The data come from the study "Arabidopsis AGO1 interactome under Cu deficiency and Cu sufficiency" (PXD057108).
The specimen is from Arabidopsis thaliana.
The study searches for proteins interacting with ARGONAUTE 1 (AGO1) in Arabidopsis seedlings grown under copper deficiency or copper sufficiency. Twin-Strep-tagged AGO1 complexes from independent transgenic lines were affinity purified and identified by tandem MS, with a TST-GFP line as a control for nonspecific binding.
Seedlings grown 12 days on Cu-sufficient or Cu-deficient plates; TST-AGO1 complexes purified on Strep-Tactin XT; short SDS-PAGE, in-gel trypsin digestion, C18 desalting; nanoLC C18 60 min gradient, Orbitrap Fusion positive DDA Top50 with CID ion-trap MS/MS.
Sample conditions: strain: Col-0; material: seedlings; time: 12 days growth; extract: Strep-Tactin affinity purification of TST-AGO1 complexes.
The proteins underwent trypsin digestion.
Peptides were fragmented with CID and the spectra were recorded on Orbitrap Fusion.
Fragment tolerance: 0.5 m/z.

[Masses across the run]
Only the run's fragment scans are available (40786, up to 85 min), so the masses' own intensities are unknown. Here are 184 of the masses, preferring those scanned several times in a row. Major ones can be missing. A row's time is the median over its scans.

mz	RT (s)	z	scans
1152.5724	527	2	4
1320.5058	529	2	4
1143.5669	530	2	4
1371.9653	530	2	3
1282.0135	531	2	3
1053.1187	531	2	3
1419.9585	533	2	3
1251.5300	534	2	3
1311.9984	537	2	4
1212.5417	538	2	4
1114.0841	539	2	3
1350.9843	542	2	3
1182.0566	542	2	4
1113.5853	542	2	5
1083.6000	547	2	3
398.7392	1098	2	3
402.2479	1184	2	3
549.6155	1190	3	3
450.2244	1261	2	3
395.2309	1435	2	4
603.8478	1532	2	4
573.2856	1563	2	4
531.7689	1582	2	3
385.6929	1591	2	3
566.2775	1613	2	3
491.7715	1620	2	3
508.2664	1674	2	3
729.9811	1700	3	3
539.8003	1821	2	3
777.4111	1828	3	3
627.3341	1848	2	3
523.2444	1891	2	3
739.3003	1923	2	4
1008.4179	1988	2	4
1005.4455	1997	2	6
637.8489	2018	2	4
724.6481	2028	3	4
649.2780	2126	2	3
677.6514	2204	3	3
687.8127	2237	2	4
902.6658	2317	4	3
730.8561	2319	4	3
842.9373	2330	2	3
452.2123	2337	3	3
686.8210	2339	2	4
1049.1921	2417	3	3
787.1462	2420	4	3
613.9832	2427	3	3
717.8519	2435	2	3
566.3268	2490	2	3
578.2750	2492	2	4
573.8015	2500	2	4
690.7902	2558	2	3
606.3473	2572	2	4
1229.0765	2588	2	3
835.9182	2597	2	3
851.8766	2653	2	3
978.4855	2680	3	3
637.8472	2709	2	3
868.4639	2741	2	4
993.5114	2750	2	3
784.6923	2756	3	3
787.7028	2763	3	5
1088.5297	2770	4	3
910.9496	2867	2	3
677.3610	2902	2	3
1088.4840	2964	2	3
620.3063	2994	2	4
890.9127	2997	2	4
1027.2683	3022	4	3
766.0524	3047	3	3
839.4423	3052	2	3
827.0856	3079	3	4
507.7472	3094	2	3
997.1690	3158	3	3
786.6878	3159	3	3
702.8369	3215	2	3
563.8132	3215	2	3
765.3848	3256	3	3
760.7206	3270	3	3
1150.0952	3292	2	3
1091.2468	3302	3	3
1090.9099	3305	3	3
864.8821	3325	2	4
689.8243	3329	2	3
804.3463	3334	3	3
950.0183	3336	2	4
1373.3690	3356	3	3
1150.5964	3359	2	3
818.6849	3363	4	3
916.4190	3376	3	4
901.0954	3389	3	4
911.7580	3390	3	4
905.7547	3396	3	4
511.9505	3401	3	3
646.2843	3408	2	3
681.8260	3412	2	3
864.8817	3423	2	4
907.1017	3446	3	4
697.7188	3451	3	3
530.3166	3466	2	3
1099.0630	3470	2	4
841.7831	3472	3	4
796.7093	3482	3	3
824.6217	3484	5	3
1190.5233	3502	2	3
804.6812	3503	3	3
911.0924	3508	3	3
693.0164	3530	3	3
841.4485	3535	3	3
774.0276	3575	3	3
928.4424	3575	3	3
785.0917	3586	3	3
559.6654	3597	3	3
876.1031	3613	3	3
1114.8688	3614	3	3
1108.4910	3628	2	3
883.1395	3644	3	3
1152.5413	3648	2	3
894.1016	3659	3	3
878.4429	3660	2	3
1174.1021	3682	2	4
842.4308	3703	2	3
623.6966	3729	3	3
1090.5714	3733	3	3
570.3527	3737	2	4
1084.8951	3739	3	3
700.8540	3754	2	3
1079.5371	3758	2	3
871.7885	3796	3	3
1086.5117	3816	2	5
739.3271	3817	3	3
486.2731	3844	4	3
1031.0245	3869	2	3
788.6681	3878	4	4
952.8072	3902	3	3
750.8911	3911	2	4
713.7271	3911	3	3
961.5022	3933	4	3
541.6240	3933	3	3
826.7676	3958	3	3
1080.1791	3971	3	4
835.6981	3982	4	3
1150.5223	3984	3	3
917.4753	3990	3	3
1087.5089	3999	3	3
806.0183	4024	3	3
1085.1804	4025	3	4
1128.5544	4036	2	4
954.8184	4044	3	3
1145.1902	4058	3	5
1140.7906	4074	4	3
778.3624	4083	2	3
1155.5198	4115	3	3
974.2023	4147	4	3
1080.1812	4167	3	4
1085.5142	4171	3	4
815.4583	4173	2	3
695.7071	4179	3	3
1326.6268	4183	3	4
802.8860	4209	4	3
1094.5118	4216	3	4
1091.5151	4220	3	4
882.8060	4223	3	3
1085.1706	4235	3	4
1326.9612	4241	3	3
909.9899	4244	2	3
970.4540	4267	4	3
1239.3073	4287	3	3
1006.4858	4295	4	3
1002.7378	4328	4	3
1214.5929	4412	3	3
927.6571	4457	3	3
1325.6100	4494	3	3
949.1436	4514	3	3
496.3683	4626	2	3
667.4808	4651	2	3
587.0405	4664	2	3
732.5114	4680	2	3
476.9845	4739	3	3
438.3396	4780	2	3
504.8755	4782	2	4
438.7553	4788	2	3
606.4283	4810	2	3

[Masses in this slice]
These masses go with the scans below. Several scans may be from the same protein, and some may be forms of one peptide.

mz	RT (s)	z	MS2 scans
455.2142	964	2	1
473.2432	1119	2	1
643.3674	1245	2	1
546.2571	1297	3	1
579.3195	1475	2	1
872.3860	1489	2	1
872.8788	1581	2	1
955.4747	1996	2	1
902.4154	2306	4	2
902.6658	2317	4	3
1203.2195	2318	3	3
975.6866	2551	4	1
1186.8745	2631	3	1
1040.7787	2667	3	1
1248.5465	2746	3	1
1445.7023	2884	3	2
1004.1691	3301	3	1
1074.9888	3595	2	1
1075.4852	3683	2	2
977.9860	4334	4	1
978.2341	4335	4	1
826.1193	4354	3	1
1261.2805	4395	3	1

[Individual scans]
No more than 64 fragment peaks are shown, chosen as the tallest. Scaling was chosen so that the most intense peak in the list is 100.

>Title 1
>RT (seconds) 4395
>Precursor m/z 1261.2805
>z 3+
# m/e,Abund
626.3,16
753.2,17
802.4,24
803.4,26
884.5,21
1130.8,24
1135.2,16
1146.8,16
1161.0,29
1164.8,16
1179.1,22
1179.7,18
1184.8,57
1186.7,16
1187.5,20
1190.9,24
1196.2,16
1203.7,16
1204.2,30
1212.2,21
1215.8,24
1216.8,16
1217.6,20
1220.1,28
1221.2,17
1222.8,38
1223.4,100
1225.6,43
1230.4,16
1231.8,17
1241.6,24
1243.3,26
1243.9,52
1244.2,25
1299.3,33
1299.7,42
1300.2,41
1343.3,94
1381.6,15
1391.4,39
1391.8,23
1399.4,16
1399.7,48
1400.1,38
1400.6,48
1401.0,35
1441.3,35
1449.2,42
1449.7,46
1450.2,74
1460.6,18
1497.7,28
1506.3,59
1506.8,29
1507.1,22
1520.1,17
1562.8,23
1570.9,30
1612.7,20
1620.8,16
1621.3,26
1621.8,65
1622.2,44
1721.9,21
First choice: IVQSLTEIVNSPEAEIYAMLKEC[Carbamidomethyl]N[Deamidated]MDPNETVSR - toss-up; alternatively IVQSLTEIVNSPEAEIYAMLKEC[Carbamidomethyl]NMDPN[Deamidated]ETVSR - long shot
Marked peaks for the leading candidate: [(802.4, "y7"), (1186.7, "y20++"), (1299.7, "y22++"), (1343.3, "y23++"), (1400.6, "y24++"), (1449.7, "y25++"), (1506.3, "y26++"), (1570.9, "y27++"), (1621.3, "y28++"), (1190.9, "y31+++"), (884.5, "b8"), (1230.4, "b22++")]

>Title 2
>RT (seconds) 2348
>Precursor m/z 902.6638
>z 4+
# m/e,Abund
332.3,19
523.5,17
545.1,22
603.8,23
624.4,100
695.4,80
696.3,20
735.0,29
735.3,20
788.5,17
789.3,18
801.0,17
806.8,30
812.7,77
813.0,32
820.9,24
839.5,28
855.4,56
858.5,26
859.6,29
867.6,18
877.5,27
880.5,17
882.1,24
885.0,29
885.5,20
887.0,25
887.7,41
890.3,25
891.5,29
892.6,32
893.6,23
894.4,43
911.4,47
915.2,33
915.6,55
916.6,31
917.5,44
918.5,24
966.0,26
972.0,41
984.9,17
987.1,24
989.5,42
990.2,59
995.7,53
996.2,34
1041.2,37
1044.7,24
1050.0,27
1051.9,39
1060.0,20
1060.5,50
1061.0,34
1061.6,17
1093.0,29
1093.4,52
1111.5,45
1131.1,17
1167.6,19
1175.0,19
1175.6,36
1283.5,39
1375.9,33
First choice: EVLKQENSEGAQEHQ[Deamidated]YTFTQSEQGYAYENAK - long shot; alternatively EVLKQENSEGAQ[Deamidated]EHQYTFTQSEQGYAYENAK - long shot; alternatively EVLKQEN[Deamidated]SEGAQEHQYTFTQSEQGYAYENAK - long shot; alternatively EVLKQ[Deamidated]ENSEGAQEHQYTFTQSEQGYAYENAK - long shot
Marked peaks for the leading candidate: [(332.3, "y3"), (624.4, "y5"), (695.4, "y6"), (858.5, "y7"), (915.6, "y8"), (894.4, "y23+++"), (987.1, "b17++"), (1060.5, "b18++"), (1111.5, "b19++"), (1175.0, "b20++"), (813.0, "b21+++"), (1283.5, "b22++"), (1375.9, "b24++"), (972.0, "b25+++"), (995.7, "b26+++"), (1050.0, "b27+++"), (1093.0, "b28+++"), (1131.1, "b29+++"), (1167.6, "b11-H2O"), (696.3, "y6 13C"), (916.6, "y8 13C")]

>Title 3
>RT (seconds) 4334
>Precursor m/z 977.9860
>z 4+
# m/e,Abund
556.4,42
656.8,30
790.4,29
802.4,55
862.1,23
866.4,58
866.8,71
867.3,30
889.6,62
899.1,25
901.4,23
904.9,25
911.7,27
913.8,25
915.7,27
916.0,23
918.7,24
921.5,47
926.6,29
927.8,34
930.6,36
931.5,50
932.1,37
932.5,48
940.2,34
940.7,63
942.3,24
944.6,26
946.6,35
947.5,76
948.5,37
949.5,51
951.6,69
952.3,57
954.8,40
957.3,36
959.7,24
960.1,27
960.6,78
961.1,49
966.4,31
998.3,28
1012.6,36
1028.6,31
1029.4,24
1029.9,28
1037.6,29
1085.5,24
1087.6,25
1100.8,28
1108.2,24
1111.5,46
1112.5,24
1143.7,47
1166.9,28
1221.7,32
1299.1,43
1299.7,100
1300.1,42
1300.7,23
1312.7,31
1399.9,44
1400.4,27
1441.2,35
First choice: KIVQSLTEIVNSPEAEIYAMLKEC[Carbamidomethyl]NMDPNETVSR - very likely
Marked peaks: [(802.4, "y7"), (790.4, "y13++"), (1029.9, "y17++"), (1299.1, "y22++"), (866.8, "y22+++"), (1399.9, "y24++"), (556.4, "b5"), (1012.6, "b9"), (1111.5, "b10"), (1312.7, "b12"), (926.6, "b17++"), (954.8, "b25+++"), (998.3, "b26+++ or y26-H2O+++"), (1112.5, "b10 13C")]

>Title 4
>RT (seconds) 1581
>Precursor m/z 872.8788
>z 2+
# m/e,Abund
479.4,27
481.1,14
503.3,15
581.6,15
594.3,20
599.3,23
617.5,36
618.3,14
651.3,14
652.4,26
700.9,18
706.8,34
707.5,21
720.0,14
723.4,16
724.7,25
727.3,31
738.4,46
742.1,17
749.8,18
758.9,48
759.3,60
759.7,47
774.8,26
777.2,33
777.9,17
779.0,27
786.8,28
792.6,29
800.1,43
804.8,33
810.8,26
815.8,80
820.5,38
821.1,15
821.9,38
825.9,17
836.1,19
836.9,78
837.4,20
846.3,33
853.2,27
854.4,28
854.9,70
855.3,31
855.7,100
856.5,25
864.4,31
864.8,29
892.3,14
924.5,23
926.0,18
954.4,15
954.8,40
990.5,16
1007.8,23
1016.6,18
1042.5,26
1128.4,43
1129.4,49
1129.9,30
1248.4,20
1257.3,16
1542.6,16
First choice: SGSTHFSSTDSGN[Deamidated]FQGK - likely; alternatively SGSTHFSSTDSGNFQ[Deamidated]GK - long shot
Marked peaks for the leading candidate: [(479.4, "y4"), (594.3, "y5"), (651.3, "y6"), (738.4, "y7"), (853.2, "y8"), (954.4, "y9"), (1128.4, "y11"), (706.8, "y13++"), (617.5, "b6"), (892.3, "b9"), (800.1, "b16++"), (599.3, "b6-H2O"), (618.3, "b6 13C")]

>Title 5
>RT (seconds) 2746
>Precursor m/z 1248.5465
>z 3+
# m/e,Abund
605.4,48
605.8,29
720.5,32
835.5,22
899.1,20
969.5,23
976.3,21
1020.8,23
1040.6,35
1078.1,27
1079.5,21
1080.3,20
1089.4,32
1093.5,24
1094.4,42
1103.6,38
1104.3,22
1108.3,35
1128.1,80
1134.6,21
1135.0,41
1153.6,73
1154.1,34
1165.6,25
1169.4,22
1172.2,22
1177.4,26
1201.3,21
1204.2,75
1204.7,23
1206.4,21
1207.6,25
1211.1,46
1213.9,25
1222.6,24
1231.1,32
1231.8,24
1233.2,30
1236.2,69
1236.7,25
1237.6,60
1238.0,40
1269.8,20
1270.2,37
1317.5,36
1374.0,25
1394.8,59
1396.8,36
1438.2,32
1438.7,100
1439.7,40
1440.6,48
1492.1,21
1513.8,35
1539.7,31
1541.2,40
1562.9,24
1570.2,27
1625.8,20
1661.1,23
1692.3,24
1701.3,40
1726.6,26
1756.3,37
First choice: NTEFYGDEHLGSTTNGNMVHTPATGNYDDSLETR - very likely
Marked peaks: [(605.4, "y5"), (720.5, "y6"), (835.5, "y7"), (1169.4, "y10"), (1438.7, "y13"), (1539.7, "y14"), (1269.8, "y24++"), (1394.8, "y26++"), (1093.5, "b9"), (1206.4, "b10"), (1153.6, "b21++"), (1237.6, "b23++"), (1374.0, "b26++"), (1570.2, "b29++"), (976.3, "b18-H2O++ or b18-NH3++"), (1439.7, "y13 13C")]

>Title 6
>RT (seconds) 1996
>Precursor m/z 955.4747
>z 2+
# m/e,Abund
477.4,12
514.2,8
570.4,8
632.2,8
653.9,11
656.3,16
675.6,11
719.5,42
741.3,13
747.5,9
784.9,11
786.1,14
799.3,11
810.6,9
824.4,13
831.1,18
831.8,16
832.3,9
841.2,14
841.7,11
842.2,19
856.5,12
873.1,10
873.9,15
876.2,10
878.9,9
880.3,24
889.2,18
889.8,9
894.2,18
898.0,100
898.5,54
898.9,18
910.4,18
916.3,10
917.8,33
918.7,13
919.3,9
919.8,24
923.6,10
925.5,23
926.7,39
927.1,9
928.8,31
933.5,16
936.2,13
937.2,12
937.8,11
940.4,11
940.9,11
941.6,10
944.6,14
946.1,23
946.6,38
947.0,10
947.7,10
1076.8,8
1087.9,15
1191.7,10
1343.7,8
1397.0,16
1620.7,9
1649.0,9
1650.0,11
First choice: DRLENIHIAESGPSESR - near certain
Marked peaks: [(719.5, "y7"), (919.8, "y9"), (1397.0, "y13"), (898.0, "y16++"), (878.9, "b7"), (1191.7, "b10"), (1649.0, "b15"), (946.6, "precursor-H2O++"), (1650.0, "b15 13C")]

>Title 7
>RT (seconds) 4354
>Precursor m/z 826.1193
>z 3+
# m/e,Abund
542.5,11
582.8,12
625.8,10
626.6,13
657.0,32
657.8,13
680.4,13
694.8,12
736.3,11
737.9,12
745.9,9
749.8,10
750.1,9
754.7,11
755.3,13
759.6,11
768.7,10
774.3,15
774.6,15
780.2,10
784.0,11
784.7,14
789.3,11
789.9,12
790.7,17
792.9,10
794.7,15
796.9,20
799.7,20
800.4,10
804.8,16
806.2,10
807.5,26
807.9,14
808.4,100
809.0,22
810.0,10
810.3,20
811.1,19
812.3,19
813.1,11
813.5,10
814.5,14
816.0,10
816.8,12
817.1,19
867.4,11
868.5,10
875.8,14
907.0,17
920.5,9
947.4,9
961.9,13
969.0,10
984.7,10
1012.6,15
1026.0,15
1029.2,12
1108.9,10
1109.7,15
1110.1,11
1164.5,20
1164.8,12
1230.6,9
First choice: KIVQSLTEIVNSPEAEIYAMLK - very likely
Marked peaks: [(867.4, "y7"), (1164.5, "y10"), (626.6, "y11++"), (789.3, "y14++"), (1012.6, "b9"), (657.0, "b12++")]

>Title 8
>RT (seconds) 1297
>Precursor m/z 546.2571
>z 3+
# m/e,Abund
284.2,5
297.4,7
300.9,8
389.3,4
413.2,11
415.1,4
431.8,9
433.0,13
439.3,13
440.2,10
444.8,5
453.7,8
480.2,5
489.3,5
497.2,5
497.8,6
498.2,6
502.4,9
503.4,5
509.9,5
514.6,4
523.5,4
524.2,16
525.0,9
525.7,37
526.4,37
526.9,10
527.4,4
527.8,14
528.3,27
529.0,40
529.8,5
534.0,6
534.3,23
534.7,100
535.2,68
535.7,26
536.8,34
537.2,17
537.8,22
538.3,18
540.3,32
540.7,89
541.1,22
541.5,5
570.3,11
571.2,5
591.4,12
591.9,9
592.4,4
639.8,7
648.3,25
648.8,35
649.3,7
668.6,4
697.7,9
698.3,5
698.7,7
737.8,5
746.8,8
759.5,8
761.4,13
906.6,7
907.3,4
First choice: QNVNMGSEINHEHK - near certain
Marked peaks: [(284.2, "y2"), (413.2, "y3"), (906.6, "y7"), (525.7, "y9++"), (591.4, "y10++"), (648.8, "y11++"), (697.7, "y12++"), (439.3, "b4-NH3"), (570.3, "b5-NH3"), (535.2, "b10-H2O++"), (540.7, "precursor-H2O+++"), (571.2, "b5-NH3 13C")]

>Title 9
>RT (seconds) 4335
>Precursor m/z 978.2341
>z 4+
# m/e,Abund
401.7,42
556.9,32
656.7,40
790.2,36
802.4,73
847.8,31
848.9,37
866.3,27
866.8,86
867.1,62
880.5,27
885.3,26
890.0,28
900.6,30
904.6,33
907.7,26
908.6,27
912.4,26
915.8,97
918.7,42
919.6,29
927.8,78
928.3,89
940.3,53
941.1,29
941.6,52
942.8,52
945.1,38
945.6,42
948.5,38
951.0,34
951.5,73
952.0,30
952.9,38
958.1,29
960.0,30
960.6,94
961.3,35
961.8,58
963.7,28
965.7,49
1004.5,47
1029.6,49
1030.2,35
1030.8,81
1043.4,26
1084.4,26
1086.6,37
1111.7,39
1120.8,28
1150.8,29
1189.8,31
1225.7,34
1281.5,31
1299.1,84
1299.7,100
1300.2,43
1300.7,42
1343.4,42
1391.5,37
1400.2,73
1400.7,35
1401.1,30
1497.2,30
Relative to scan 3, this peptide measures about 0.99 Da heavier. Recurring here: that scan's b10, y7, y17++ and y24++.
First choice: KIVQSLTEIVNSPEAEIYAMLKEC[Carbamidomethyl]N[Deamidated]MDPNETVSR - toss-up; alternatively KIVQSLTEIVNSPEAEIYAMLKEC[Carbamidomethyl]NMDPNETVSR isolated at M+1 - long shot
Marked peaks for the leading candidate: [(802.4, "y7"), (1030.2, "y17++"), (1086.6, "y18++"), (1299.7, "y22++"), (1343.4, "y23++"), (1400.2, "y24++"), (1111.7, "b10"), (1225.7, "b11"), (1043.4, "b19++"), (1497.2, "b26++ or y26-H2O++")]

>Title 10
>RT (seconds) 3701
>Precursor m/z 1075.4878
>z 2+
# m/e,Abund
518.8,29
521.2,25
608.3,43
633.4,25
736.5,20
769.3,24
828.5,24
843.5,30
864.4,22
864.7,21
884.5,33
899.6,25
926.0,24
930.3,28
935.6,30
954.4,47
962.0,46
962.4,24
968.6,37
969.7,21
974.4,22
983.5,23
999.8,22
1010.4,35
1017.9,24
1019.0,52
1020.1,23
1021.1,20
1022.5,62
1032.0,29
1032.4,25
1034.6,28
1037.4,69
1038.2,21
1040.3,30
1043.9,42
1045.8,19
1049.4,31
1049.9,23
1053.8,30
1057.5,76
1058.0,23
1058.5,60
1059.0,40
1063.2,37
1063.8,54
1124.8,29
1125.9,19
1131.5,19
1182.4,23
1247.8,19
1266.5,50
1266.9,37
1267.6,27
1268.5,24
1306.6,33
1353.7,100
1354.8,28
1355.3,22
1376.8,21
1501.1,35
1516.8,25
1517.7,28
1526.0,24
First choice: ELDFQYSPFSAQQSMQSR isolated at M+1 - likely; alternatively ELDFQ[Deamidated]YSPFSAQQSMQSR - long shot
Marked peaks for the leading candidate: [(521.2, "y4"), (608.3, "y5"), (736.5, "y6"), (864.4, "y7"), (935.6, "y8"), (1022.5, "y9"), (1266.5, "y11"), (1353.7, "y12"), (1516.8, "y13"), (633.4, "b5"), (962.4, "b8-H2O"), (1354.8, "y12 13C"), (1517.7, "y13 13C")]

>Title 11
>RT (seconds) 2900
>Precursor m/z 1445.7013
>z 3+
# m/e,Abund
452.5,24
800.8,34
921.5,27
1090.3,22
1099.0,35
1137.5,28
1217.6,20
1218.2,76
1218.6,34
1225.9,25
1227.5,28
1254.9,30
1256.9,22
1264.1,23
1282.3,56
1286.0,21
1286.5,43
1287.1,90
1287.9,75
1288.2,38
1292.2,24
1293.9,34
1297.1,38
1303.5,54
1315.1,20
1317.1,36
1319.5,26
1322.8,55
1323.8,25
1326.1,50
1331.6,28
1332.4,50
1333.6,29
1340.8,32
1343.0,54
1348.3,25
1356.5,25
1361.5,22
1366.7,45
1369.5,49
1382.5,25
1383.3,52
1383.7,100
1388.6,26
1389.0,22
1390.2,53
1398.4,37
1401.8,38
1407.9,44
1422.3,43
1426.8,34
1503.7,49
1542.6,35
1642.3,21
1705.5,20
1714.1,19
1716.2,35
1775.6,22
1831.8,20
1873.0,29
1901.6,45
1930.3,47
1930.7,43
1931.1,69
First choice: no peptide assigned

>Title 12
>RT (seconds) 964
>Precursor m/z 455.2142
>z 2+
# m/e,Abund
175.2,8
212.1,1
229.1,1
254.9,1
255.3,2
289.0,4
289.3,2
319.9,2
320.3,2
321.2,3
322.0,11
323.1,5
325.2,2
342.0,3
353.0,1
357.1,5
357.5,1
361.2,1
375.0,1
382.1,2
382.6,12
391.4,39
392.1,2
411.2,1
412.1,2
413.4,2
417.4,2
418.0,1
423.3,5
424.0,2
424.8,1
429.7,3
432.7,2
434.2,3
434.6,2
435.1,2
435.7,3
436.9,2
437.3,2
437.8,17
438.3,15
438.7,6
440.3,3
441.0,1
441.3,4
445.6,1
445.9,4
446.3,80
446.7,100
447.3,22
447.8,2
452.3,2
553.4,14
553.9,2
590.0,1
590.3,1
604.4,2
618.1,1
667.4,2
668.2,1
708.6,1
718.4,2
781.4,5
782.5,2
First choice: GANNTYNR - near certain
Marked peaks: [(175.2, "y1"), (289.0, "y2"), (553.4, "y4"), (667.4, "y5"), (781.4, "y6"), (391.4, "y6++"), (357.1, "b4"), (434.2, "y3-H2O"), (440.3, "b5-H2O"), (441.3, "b5-NH3"), (382.6, "y6-H2O++ or y6-NH3++"), (446.3, "precursor-H2O++"), (782.5, "y6 13C")]

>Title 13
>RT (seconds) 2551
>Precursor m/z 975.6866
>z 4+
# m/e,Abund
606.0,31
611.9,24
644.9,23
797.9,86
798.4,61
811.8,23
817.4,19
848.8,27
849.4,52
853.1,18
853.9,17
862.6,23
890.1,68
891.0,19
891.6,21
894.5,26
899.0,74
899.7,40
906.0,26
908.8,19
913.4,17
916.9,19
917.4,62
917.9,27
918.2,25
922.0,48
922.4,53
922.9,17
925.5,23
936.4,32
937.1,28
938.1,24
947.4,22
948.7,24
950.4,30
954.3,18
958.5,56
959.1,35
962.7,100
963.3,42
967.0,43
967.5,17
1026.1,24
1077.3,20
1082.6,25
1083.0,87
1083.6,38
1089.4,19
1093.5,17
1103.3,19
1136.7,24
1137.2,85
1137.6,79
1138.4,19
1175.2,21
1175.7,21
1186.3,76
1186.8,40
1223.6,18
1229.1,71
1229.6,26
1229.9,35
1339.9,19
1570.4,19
First choice: NTEFYGDEHLGSTTNGNMVHTPATGNYDDSLETRR - very likely
Marked peaks: [(797.9, "y14++"), (644.9, "y17+++"), (1089.4, "y19++"), (817.4, "y22+++"), (899.0, "y25+++"), (1137.2, "y31+++"), (1186.3, "y32+++"), (1093.5, "b9"), (862.6, "b16++"), (1103.3, "b20++"), (1570.4, "b29++")]

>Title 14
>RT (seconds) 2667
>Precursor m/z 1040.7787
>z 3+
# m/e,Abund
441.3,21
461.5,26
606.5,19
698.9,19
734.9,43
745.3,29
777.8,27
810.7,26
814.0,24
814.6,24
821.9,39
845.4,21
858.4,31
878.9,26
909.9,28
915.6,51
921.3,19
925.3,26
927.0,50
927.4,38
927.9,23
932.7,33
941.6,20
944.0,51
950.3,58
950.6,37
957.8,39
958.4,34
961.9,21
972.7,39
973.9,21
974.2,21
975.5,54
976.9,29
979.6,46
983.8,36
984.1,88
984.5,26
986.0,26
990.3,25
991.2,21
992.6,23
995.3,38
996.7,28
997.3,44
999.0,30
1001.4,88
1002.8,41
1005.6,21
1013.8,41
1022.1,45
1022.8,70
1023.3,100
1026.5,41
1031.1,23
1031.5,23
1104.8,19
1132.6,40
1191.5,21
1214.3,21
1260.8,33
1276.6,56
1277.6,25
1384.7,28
First choice: [Gln->pyro-Glu]-QENSEGAQEHQYTFTQSEQGYAYENAK - very likely
Marked peaks: [(858.4, "y7"), (915.6, "y8"), (745.3, "y13++"), (950.3, "y16++"), (1384.7, "b12"), (941.6, "y16-H2O++"), (1005.6, "y17-H2O++")]

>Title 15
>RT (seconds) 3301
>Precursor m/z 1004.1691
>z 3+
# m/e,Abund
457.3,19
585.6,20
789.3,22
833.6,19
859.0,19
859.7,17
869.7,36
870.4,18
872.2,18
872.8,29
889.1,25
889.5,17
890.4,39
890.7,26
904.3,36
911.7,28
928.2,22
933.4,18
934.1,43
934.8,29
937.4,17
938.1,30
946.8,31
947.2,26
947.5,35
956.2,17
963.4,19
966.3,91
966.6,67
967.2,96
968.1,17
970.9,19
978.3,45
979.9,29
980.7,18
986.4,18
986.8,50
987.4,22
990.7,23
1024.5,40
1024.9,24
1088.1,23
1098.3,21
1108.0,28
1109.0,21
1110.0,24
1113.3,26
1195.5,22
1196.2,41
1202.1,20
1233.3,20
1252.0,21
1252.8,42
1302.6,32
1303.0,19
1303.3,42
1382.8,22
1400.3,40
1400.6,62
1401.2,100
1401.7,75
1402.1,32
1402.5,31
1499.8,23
First choice: LPPVTLGDGISSSQSASGHQTAWFGAPGQR isolated at M+1 - toss-up; alternatively LPPVTLGDGISSSQ[Deamidated]SASGHQTAWFGAPGQR - long shot; alternatively LPPVTLGDGISSSQSASGHQ[Deamidated]TAWFGAPGQR - long shot
Marked peaks for the leading candidate: [(457.3, "y4"), (1499.8, "y14"), (937.4, "y18++"), (1024.5, "y20++"), (1195.5, "y24++"), (1252.0, "y25++"), (1400.6, "y28++"), (934.1, "y28+++"), (966.3, "y29+++")]

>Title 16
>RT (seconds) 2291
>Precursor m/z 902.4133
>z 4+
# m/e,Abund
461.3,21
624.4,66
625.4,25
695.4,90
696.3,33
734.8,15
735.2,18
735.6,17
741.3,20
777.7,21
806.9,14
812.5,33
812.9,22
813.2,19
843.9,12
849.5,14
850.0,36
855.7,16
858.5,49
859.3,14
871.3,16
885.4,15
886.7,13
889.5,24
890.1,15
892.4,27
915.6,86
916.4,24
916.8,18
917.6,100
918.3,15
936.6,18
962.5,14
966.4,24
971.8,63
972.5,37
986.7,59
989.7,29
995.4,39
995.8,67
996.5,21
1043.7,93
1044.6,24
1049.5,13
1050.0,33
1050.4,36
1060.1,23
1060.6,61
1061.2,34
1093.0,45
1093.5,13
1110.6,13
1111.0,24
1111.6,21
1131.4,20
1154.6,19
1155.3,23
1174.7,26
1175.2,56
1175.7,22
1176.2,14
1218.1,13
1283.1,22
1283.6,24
First choice: EVLKQENSEGAQEHQYTFTQSEQGYAYENAK - very likely
Marked peaks: [(461.3, "y4"), (624.4, "y5"), (695.4, "y6"), (858.5, "y7"), (915.6, "y8"), (1043.7, "y9"), (986.7, "b17++"), (1060.1, "b18++"), (1110.6, "b19++"), (1174.7, "b20++"), (1218.1, "b21++"), (812.5, "b21+++"), (971.8, "b25+++"), (995.4, "b26+++"), (1154.6, "y10-H2O or b30+++"), (625.4, "y5 13C"), (696.3, "y6 13C"), (916.4, "y8 13C"), (1044.6, "y9 13C")]

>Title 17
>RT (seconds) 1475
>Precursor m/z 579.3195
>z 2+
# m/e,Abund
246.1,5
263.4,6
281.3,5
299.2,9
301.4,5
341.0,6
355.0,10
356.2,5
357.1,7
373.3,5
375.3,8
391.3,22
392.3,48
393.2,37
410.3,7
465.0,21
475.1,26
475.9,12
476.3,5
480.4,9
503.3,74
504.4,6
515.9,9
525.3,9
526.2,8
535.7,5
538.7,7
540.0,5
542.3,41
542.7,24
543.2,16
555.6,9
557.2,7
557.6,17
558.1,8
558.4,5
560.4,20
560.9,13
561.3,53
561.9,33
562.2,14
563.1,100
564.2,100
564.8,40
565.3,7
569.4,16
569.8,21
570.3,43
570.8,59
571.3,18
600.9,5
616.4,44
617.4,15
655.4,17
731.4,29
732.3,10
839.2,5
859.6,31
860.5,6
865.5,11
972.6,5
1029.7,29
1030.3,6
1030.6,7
First choice: KGIQDIPSGSR - near certain
Marked peaks: [(503.3, "y5"), (616.4, "y6"), (731.4, "y7"), (859.6, "y8"), (972.6, "y9"), (1029.7, "y10"), (299.2, "b3"), (542.3, "b5"), (655.4, "b6"), (281.3, "b3-H2O"), (410.3, "b4-NH3"), (525.3, "b5-NH3"), (570.8, "precursor-H2O++"), (504.4, "y5 13C"), (617.4, "y6 13C"), (732.3, "y7 13C"), (860.5, "y8 13C")]

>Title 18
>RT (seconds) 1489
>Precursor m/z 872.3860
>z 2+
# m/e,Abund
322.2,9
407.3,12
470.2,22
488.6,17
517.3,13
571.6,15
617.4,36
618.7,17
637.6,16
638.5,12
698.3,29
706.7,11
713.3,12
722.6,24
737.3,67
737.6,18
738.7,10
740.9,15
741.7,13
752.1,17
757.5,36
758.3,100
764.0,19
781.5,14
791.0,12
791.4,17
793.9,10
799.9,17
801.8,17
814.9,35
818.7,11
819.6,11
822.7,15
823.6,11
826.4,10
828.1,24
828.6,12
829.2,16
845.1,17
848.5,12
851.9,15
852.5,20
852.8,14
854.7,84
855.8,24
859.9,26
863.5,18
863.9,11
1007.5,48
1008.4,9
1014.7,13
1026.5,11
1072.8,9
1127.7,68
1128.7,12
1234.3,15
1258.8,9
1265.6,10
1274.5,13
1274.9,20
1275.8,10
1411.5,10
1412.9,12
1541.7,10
First choice: SGSTHFSSTDSGNFQGK - near certain
Marked peaks: [(737.3, "y7"), (852.5, "y8"), (1127.7, "y11"), (1274.9, "y12"), (1411.5, "y13"), (470.2, "b5"), (617.4, "b6"), (791.4, "b8"), (1007.5, "b10"), (1265.6, "b13"), (863.5, "precursor-H2O++"), (1008.4, "b10 13C"), (1128.7, "y11 13C"), (1275.8, "y12 13C")]

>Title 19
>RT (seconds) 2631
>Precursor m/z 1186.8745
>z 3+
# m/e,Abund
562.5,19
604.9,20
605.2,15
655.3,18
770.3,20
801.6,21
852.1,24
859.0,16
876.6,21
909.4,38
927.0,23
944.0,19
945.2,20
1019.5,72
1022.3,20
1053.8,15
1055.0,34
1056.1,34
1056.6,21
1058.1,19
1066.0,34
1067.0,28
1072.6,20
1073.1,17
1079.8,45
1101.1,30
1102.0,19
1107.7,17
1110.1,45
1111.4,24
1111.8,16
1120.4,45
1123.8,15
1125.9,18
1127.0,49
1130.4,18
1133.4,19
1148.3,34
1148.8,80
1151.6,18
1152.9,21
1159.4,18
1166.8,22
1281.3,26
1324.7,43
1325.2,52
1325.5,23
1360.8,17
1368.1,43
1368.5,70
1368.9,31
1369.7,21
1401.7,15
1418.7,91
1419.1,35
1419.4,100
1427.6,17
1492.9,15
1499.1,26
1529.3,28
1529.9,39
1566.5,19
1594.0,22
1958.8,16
First choice: ESGTQGYTSSWSSASGVANTYQTPHSEPVATENK - very likely
Marked peaks: [(1111.8, "y10"), (604.9, "y11++"), (655.3, "y12++"), (944.0, "y17++"), (1022.3, "y19++"), (1066.0, "y20++"), (1101.1, "y21++"), (1281.3, "y24++"), (1324.7, "y25++"), (1368.5, "y26++"), (1418.7, "y27++"), (1019.5, "y29+++"), (1958.8, "b20"), (1125.9, "b22++"), (1499.1, "b29++")]

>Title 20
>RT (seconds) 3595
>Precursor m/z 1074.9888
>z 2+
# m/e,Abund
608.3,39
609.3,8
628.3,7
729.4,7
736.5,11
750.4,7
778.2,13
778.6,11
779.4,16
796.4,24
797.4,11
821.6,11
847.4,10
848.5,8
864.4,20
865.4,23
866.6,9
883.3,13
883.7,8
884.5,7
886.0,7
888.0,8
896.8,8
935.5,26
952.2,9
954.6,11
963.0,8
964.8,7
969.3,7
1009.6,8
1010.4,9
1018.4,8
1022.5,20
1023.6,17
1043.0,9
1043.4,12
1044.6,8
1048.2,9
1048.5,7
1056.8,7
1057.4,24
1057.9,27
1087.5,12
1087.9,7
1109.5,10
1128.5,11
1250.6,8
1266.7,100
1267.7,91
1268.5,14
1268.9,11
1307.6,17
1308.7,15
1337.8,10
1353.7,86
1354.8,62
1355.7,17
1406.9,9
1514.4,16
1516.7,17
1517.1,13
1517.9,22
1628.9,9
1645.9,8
First choice: ELDFQYSPFSAQQSMQSR - near certain
Marked peaks: [(608.3, "y5"), (736.5, "y6"), (864.4, "y7"), (935.5, "y8"), (1022.5, "y9"), (1266.7, "y11"), (1353.7, "y12"), (1516.7, "y13"), (896.8, "y15++"), (1010.4, "y17++"), (796.4, "b6"), (883.3, "b7"), (1628.9, "b14"), (847.4, "y7-NH3"), (778.2, "b6-H2O"), (779.4, "b6-NH3"), (865.4, "b7-H2O"), (1109.5, "b9-H2O"), (609.3, "y5 13C"), (797.4, "b6 13C"), (866.6, "b7-H2O 13C"), (1267.7, "y11 13C"), (1354.8, "y12 13C")]

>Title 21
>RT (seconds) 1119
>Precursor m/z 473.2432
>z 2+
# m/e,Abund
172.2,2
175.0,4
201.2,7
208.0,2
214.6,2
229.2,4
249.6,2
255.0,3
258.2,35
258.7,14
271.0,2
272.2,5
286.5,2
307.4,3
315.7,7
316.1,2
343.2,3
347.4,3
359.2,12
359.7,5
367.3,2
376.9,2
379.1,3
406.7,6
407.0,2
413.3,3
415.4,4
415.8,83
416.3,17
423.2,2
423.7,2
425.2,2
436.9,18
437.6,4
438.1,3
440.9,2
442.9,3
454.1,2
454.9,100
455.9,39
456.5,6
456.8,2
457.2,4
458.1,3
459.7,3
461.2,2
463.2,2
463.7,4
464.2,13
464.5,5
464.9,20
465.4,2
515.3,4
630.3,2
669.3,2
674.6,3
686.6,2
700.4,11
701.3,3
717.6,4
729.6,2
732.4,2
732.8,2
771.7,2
First choice: DISDSRPR - near certain
Marked peaks: [(175.0, "y1"), (272.2, "y2"), (515.3, "y4"), (258.2, "y4++"), (359.2, "y6++"), (415.8, "y7++"), (229.2, "b2"), (316.1, "b3"), (700.4, "y6-NH3"), (413.3, "b4-H2O"), (201.2, "a2"), (464.2, "precursor-H2O++"), (701.3, "y6-NH3 13C")]

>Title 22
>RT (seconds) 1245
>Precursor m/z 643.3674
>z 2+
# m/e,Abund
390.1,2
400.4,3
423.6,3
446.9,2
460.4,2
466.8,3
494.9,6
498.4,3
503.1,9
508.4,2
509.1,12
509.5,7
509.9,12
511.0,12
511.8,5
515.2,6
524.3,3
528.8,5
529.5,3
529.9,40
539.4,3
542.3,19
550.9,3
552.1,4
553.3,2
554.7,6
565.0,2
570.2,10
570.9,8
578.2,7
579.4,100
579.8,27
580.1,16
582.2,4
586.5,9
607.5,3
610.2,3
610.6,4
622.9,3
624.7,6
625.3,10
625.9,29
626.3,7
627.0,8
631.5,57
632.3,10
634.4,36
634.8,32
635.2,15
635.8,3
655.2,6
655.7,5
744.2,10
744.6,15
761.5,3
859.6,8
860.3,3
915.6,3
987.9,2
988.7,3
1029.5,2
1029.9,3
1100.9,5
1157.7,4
Against scan 17, this peptide measures about 128.10 Da heavier. Recurring here: scan 17's b5. Moved by the same mass: scan 17's y5 to 631.5 (y6 here), y6 to 744.6 (y7 here), y7 to 859.6 (y8 here), y10 to 1157.7 (y11 here).
First choice: KGIQDIPSGSRK - near certain
Marked peaks: [(631.5, "y6"), (744.6, "y7"), (859.6, "y8"), (1157.7, "y11"), (579.4, "y11++"), (542.3, "b5"), (524.3, "b5-H2O"), (634.4, "precursor-H2O++"), (632.3, "y6 13C")]

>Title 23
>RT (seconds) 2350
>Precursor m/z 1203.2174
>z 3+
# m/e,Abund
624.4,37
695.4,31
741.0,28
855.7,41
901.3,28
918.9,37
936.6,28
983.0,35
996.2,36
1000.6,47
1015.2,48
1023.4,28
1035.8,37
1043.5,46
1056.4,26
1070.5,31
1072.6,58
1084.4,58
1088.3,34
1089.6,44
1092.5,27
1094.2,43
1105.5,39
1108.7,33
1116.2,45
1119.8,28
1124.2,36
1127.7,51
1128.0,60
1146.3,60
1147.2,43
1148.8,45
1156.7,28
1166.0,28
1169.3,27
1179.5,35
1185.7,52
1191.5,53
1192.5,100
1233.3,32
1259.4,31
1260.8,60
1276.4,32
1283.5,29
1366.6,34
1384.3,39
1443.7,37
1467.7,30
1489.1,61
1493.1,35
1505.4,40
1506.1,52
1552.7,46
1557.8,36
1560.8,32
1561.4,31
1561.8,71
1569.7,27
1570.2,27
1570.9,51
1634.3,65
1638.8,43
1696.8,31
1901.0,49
Relative to scan 16, the neutral mass is about 1.01 Da heavier. Recurring here: that scan's y5, y6 and y9.
First choice: EVLKQENSEGAQ[Deamidated]EHQYTFTQSEQGYAYENAK - toss-up; alternatively EVLKQENSEGAQEHQ[Deamidated]YTFTQSEQGYAYENAK - long shot
Marked peaks for the leading candidate: [(624.4, "y5"), (695.4, "y6"), (1043.5, "y9"), (1259.4, "y11"), (1276.4, "y22++"), (1384.3, "y24++"), (1506.1, "y26++"), (1569.7, "y27++"), (1127.7, "y29+++"), (1185.7, "b11"), (1443.7, "b13"), (936.6, "b16++"), (1283.5, "b22++"), (1493.1, "b26++"), (1638.8, "b28++"), (1166.0, "b20-H2O++")]

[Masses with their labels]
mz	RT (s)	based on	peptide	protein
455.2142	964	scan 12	GANNTYNR	GBF-interacting protein 1 N-terminal domain-containing protein (A0A178WAI2)
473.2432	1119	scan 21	DISDSRPR	GBF-interacting protein 1 N-terminal domain-containing protein (A0A178WAI2)
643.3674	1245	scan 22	KGIQDIPSGSRK	GBF-interacting protein 1 N-terminal domain-containing protein (A0A178WAI2)
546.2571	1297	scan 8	QNVNMGSEINHEHK	GBF-interacting protein 1 N-terminal domain-containing protein (A0A178WAI2)
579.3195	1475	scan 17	KGIQDIPSGSR	GBF-interacting protein 1 N-terminal domain-containing protein (A0A178WAI2)
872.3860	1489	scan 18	SGSTHFSSTDSGNFQGK	GBF-interacting protein 1 N-terminal domain-containing protein (A0A178WAI2)
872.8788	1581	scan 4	SGSTHFSSTDSGN[Deamidated]FQGK (site uncertain)	GBF-interacting protein 1 N-terminal domain-containing protein (A0A178WAI2)
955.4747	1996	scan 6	DRLENIHIAESGPSESR	GBF-interacting protein 1 N-terminal domain-containing protein (A0A178WAI2)
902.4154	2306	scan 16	EVLKQENSEGAQEHQYTFTQSEQGYAYENAK	GBF-interacting protein 1 N-terminal domain-containing protein (A0A178WAI2)
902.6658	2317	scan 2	EVLKQENSEGAQEHQ[Deamidated]YTFTQSEQGYAYENAK (only a guess)	GBF-interacting protein 1 N-terminal domain-containing protein (A0A178WAI2), if the peptide is right
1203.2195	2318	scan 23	EVLKQENSEGAQ[Deamidated]EHQYTFTQSEQGYAYENAK (uncertain)	GBF-interacting protein 1 N-terminal domain-containing protein (A0A178WAI2), if the peptide is right
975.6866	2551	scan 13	NTEFYGDEHLGSTTNGNMVHTPATGNYDDSLETRR	GBF-interacting protein 1 N-terminal domain-containing protein (A0A178WAI2)
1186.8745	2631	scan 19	ESGTQGYTSSWSSASGVANTYQTPHSEPVATENK	GBF-interacting protein 1 N-terminal domain-containing protein (A0A178WAI2)
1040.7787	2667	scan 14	[Gln->pyro-Glu]-QENSEGAQEHQYTFTQSEQGYAYENAK	GBF-interacting protein 1 N-terminal domain-containing protein (A0A178WAI2)
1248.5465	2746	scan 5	NTEFYGDEHLGSTTNGNMVHTPATGNYDDSLETR	GBF-interacting protein 1 N-terminal domain-containing protein (A0A178WAI2)
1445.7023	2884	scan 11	unassigned	-
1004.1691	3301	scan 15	LPPVTLGDGISSSQSASGHQTAWFGAPGQR isolated at M+1 (only a guess)	GBF-interacting protein 1 N-terminal domain-containing protein (A0A178WAI2), if the peptide is right
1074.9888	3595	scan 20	ELDFQYSPFSAQQSMQSR	GBF-interacting protein 1 N-terminal domain-containing protein (A0A178WAI2)
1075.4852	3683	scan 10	ELDFQYSPFSAQQSMQSR isolated at M+1 (uncertain)	GBF-interacting protein 1 N-terminal domain-containing protein (A0A178WAI2)
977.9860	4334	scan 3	KIVQSLTEIVNSPEAEIYAMLKEC[Carbamidomethyl]NMDPNETVSR	GBF-interacting protein 1 N-terminal domain-containing protein (A0A178WAI2)
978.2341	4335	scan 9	KIVQSLTEIVNSPEAEIYAMLKEC[Carbamidomethyl]N[Deamidated]MDPNETVSR (uncertain)	GBF-interacting protein 1 N-terminal domain-containing protein (A0A178WAI2), if the peptide is right
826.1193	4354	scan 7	KIVQSLTEIVNSPEAEIYAMLK	GBF-interacting protein 1 N-terminal domain-containing protein (A0A178WAI2)
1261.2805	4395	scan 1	IVQSLTEIVNSPEAEIYAMLKEC[Carbamidomethyl]N[Deamidated]MDPNETVSR (only a guess)	GBF-interacting protein 1 N-terminal domain-containing protein (A0A178WAI2), if the peptide is right

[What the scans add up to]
- Scans 3, 4, 5, 6, 7, 8, 10, 12, 13, 14, 16, 17, 18, 19, 20, 21 and 22: 15 peptides of GBF-interacting protein 1 N-terminal domain-containing protein (At1g29370, A0A178WAI2). These scans cover residues 12-56, 78-93, 106-122, 128-161, 209-222, 276-292, 410-475 and 525-542 of its 831 residues. Scans 1, 2, 9, 15 and 23 may belong here too.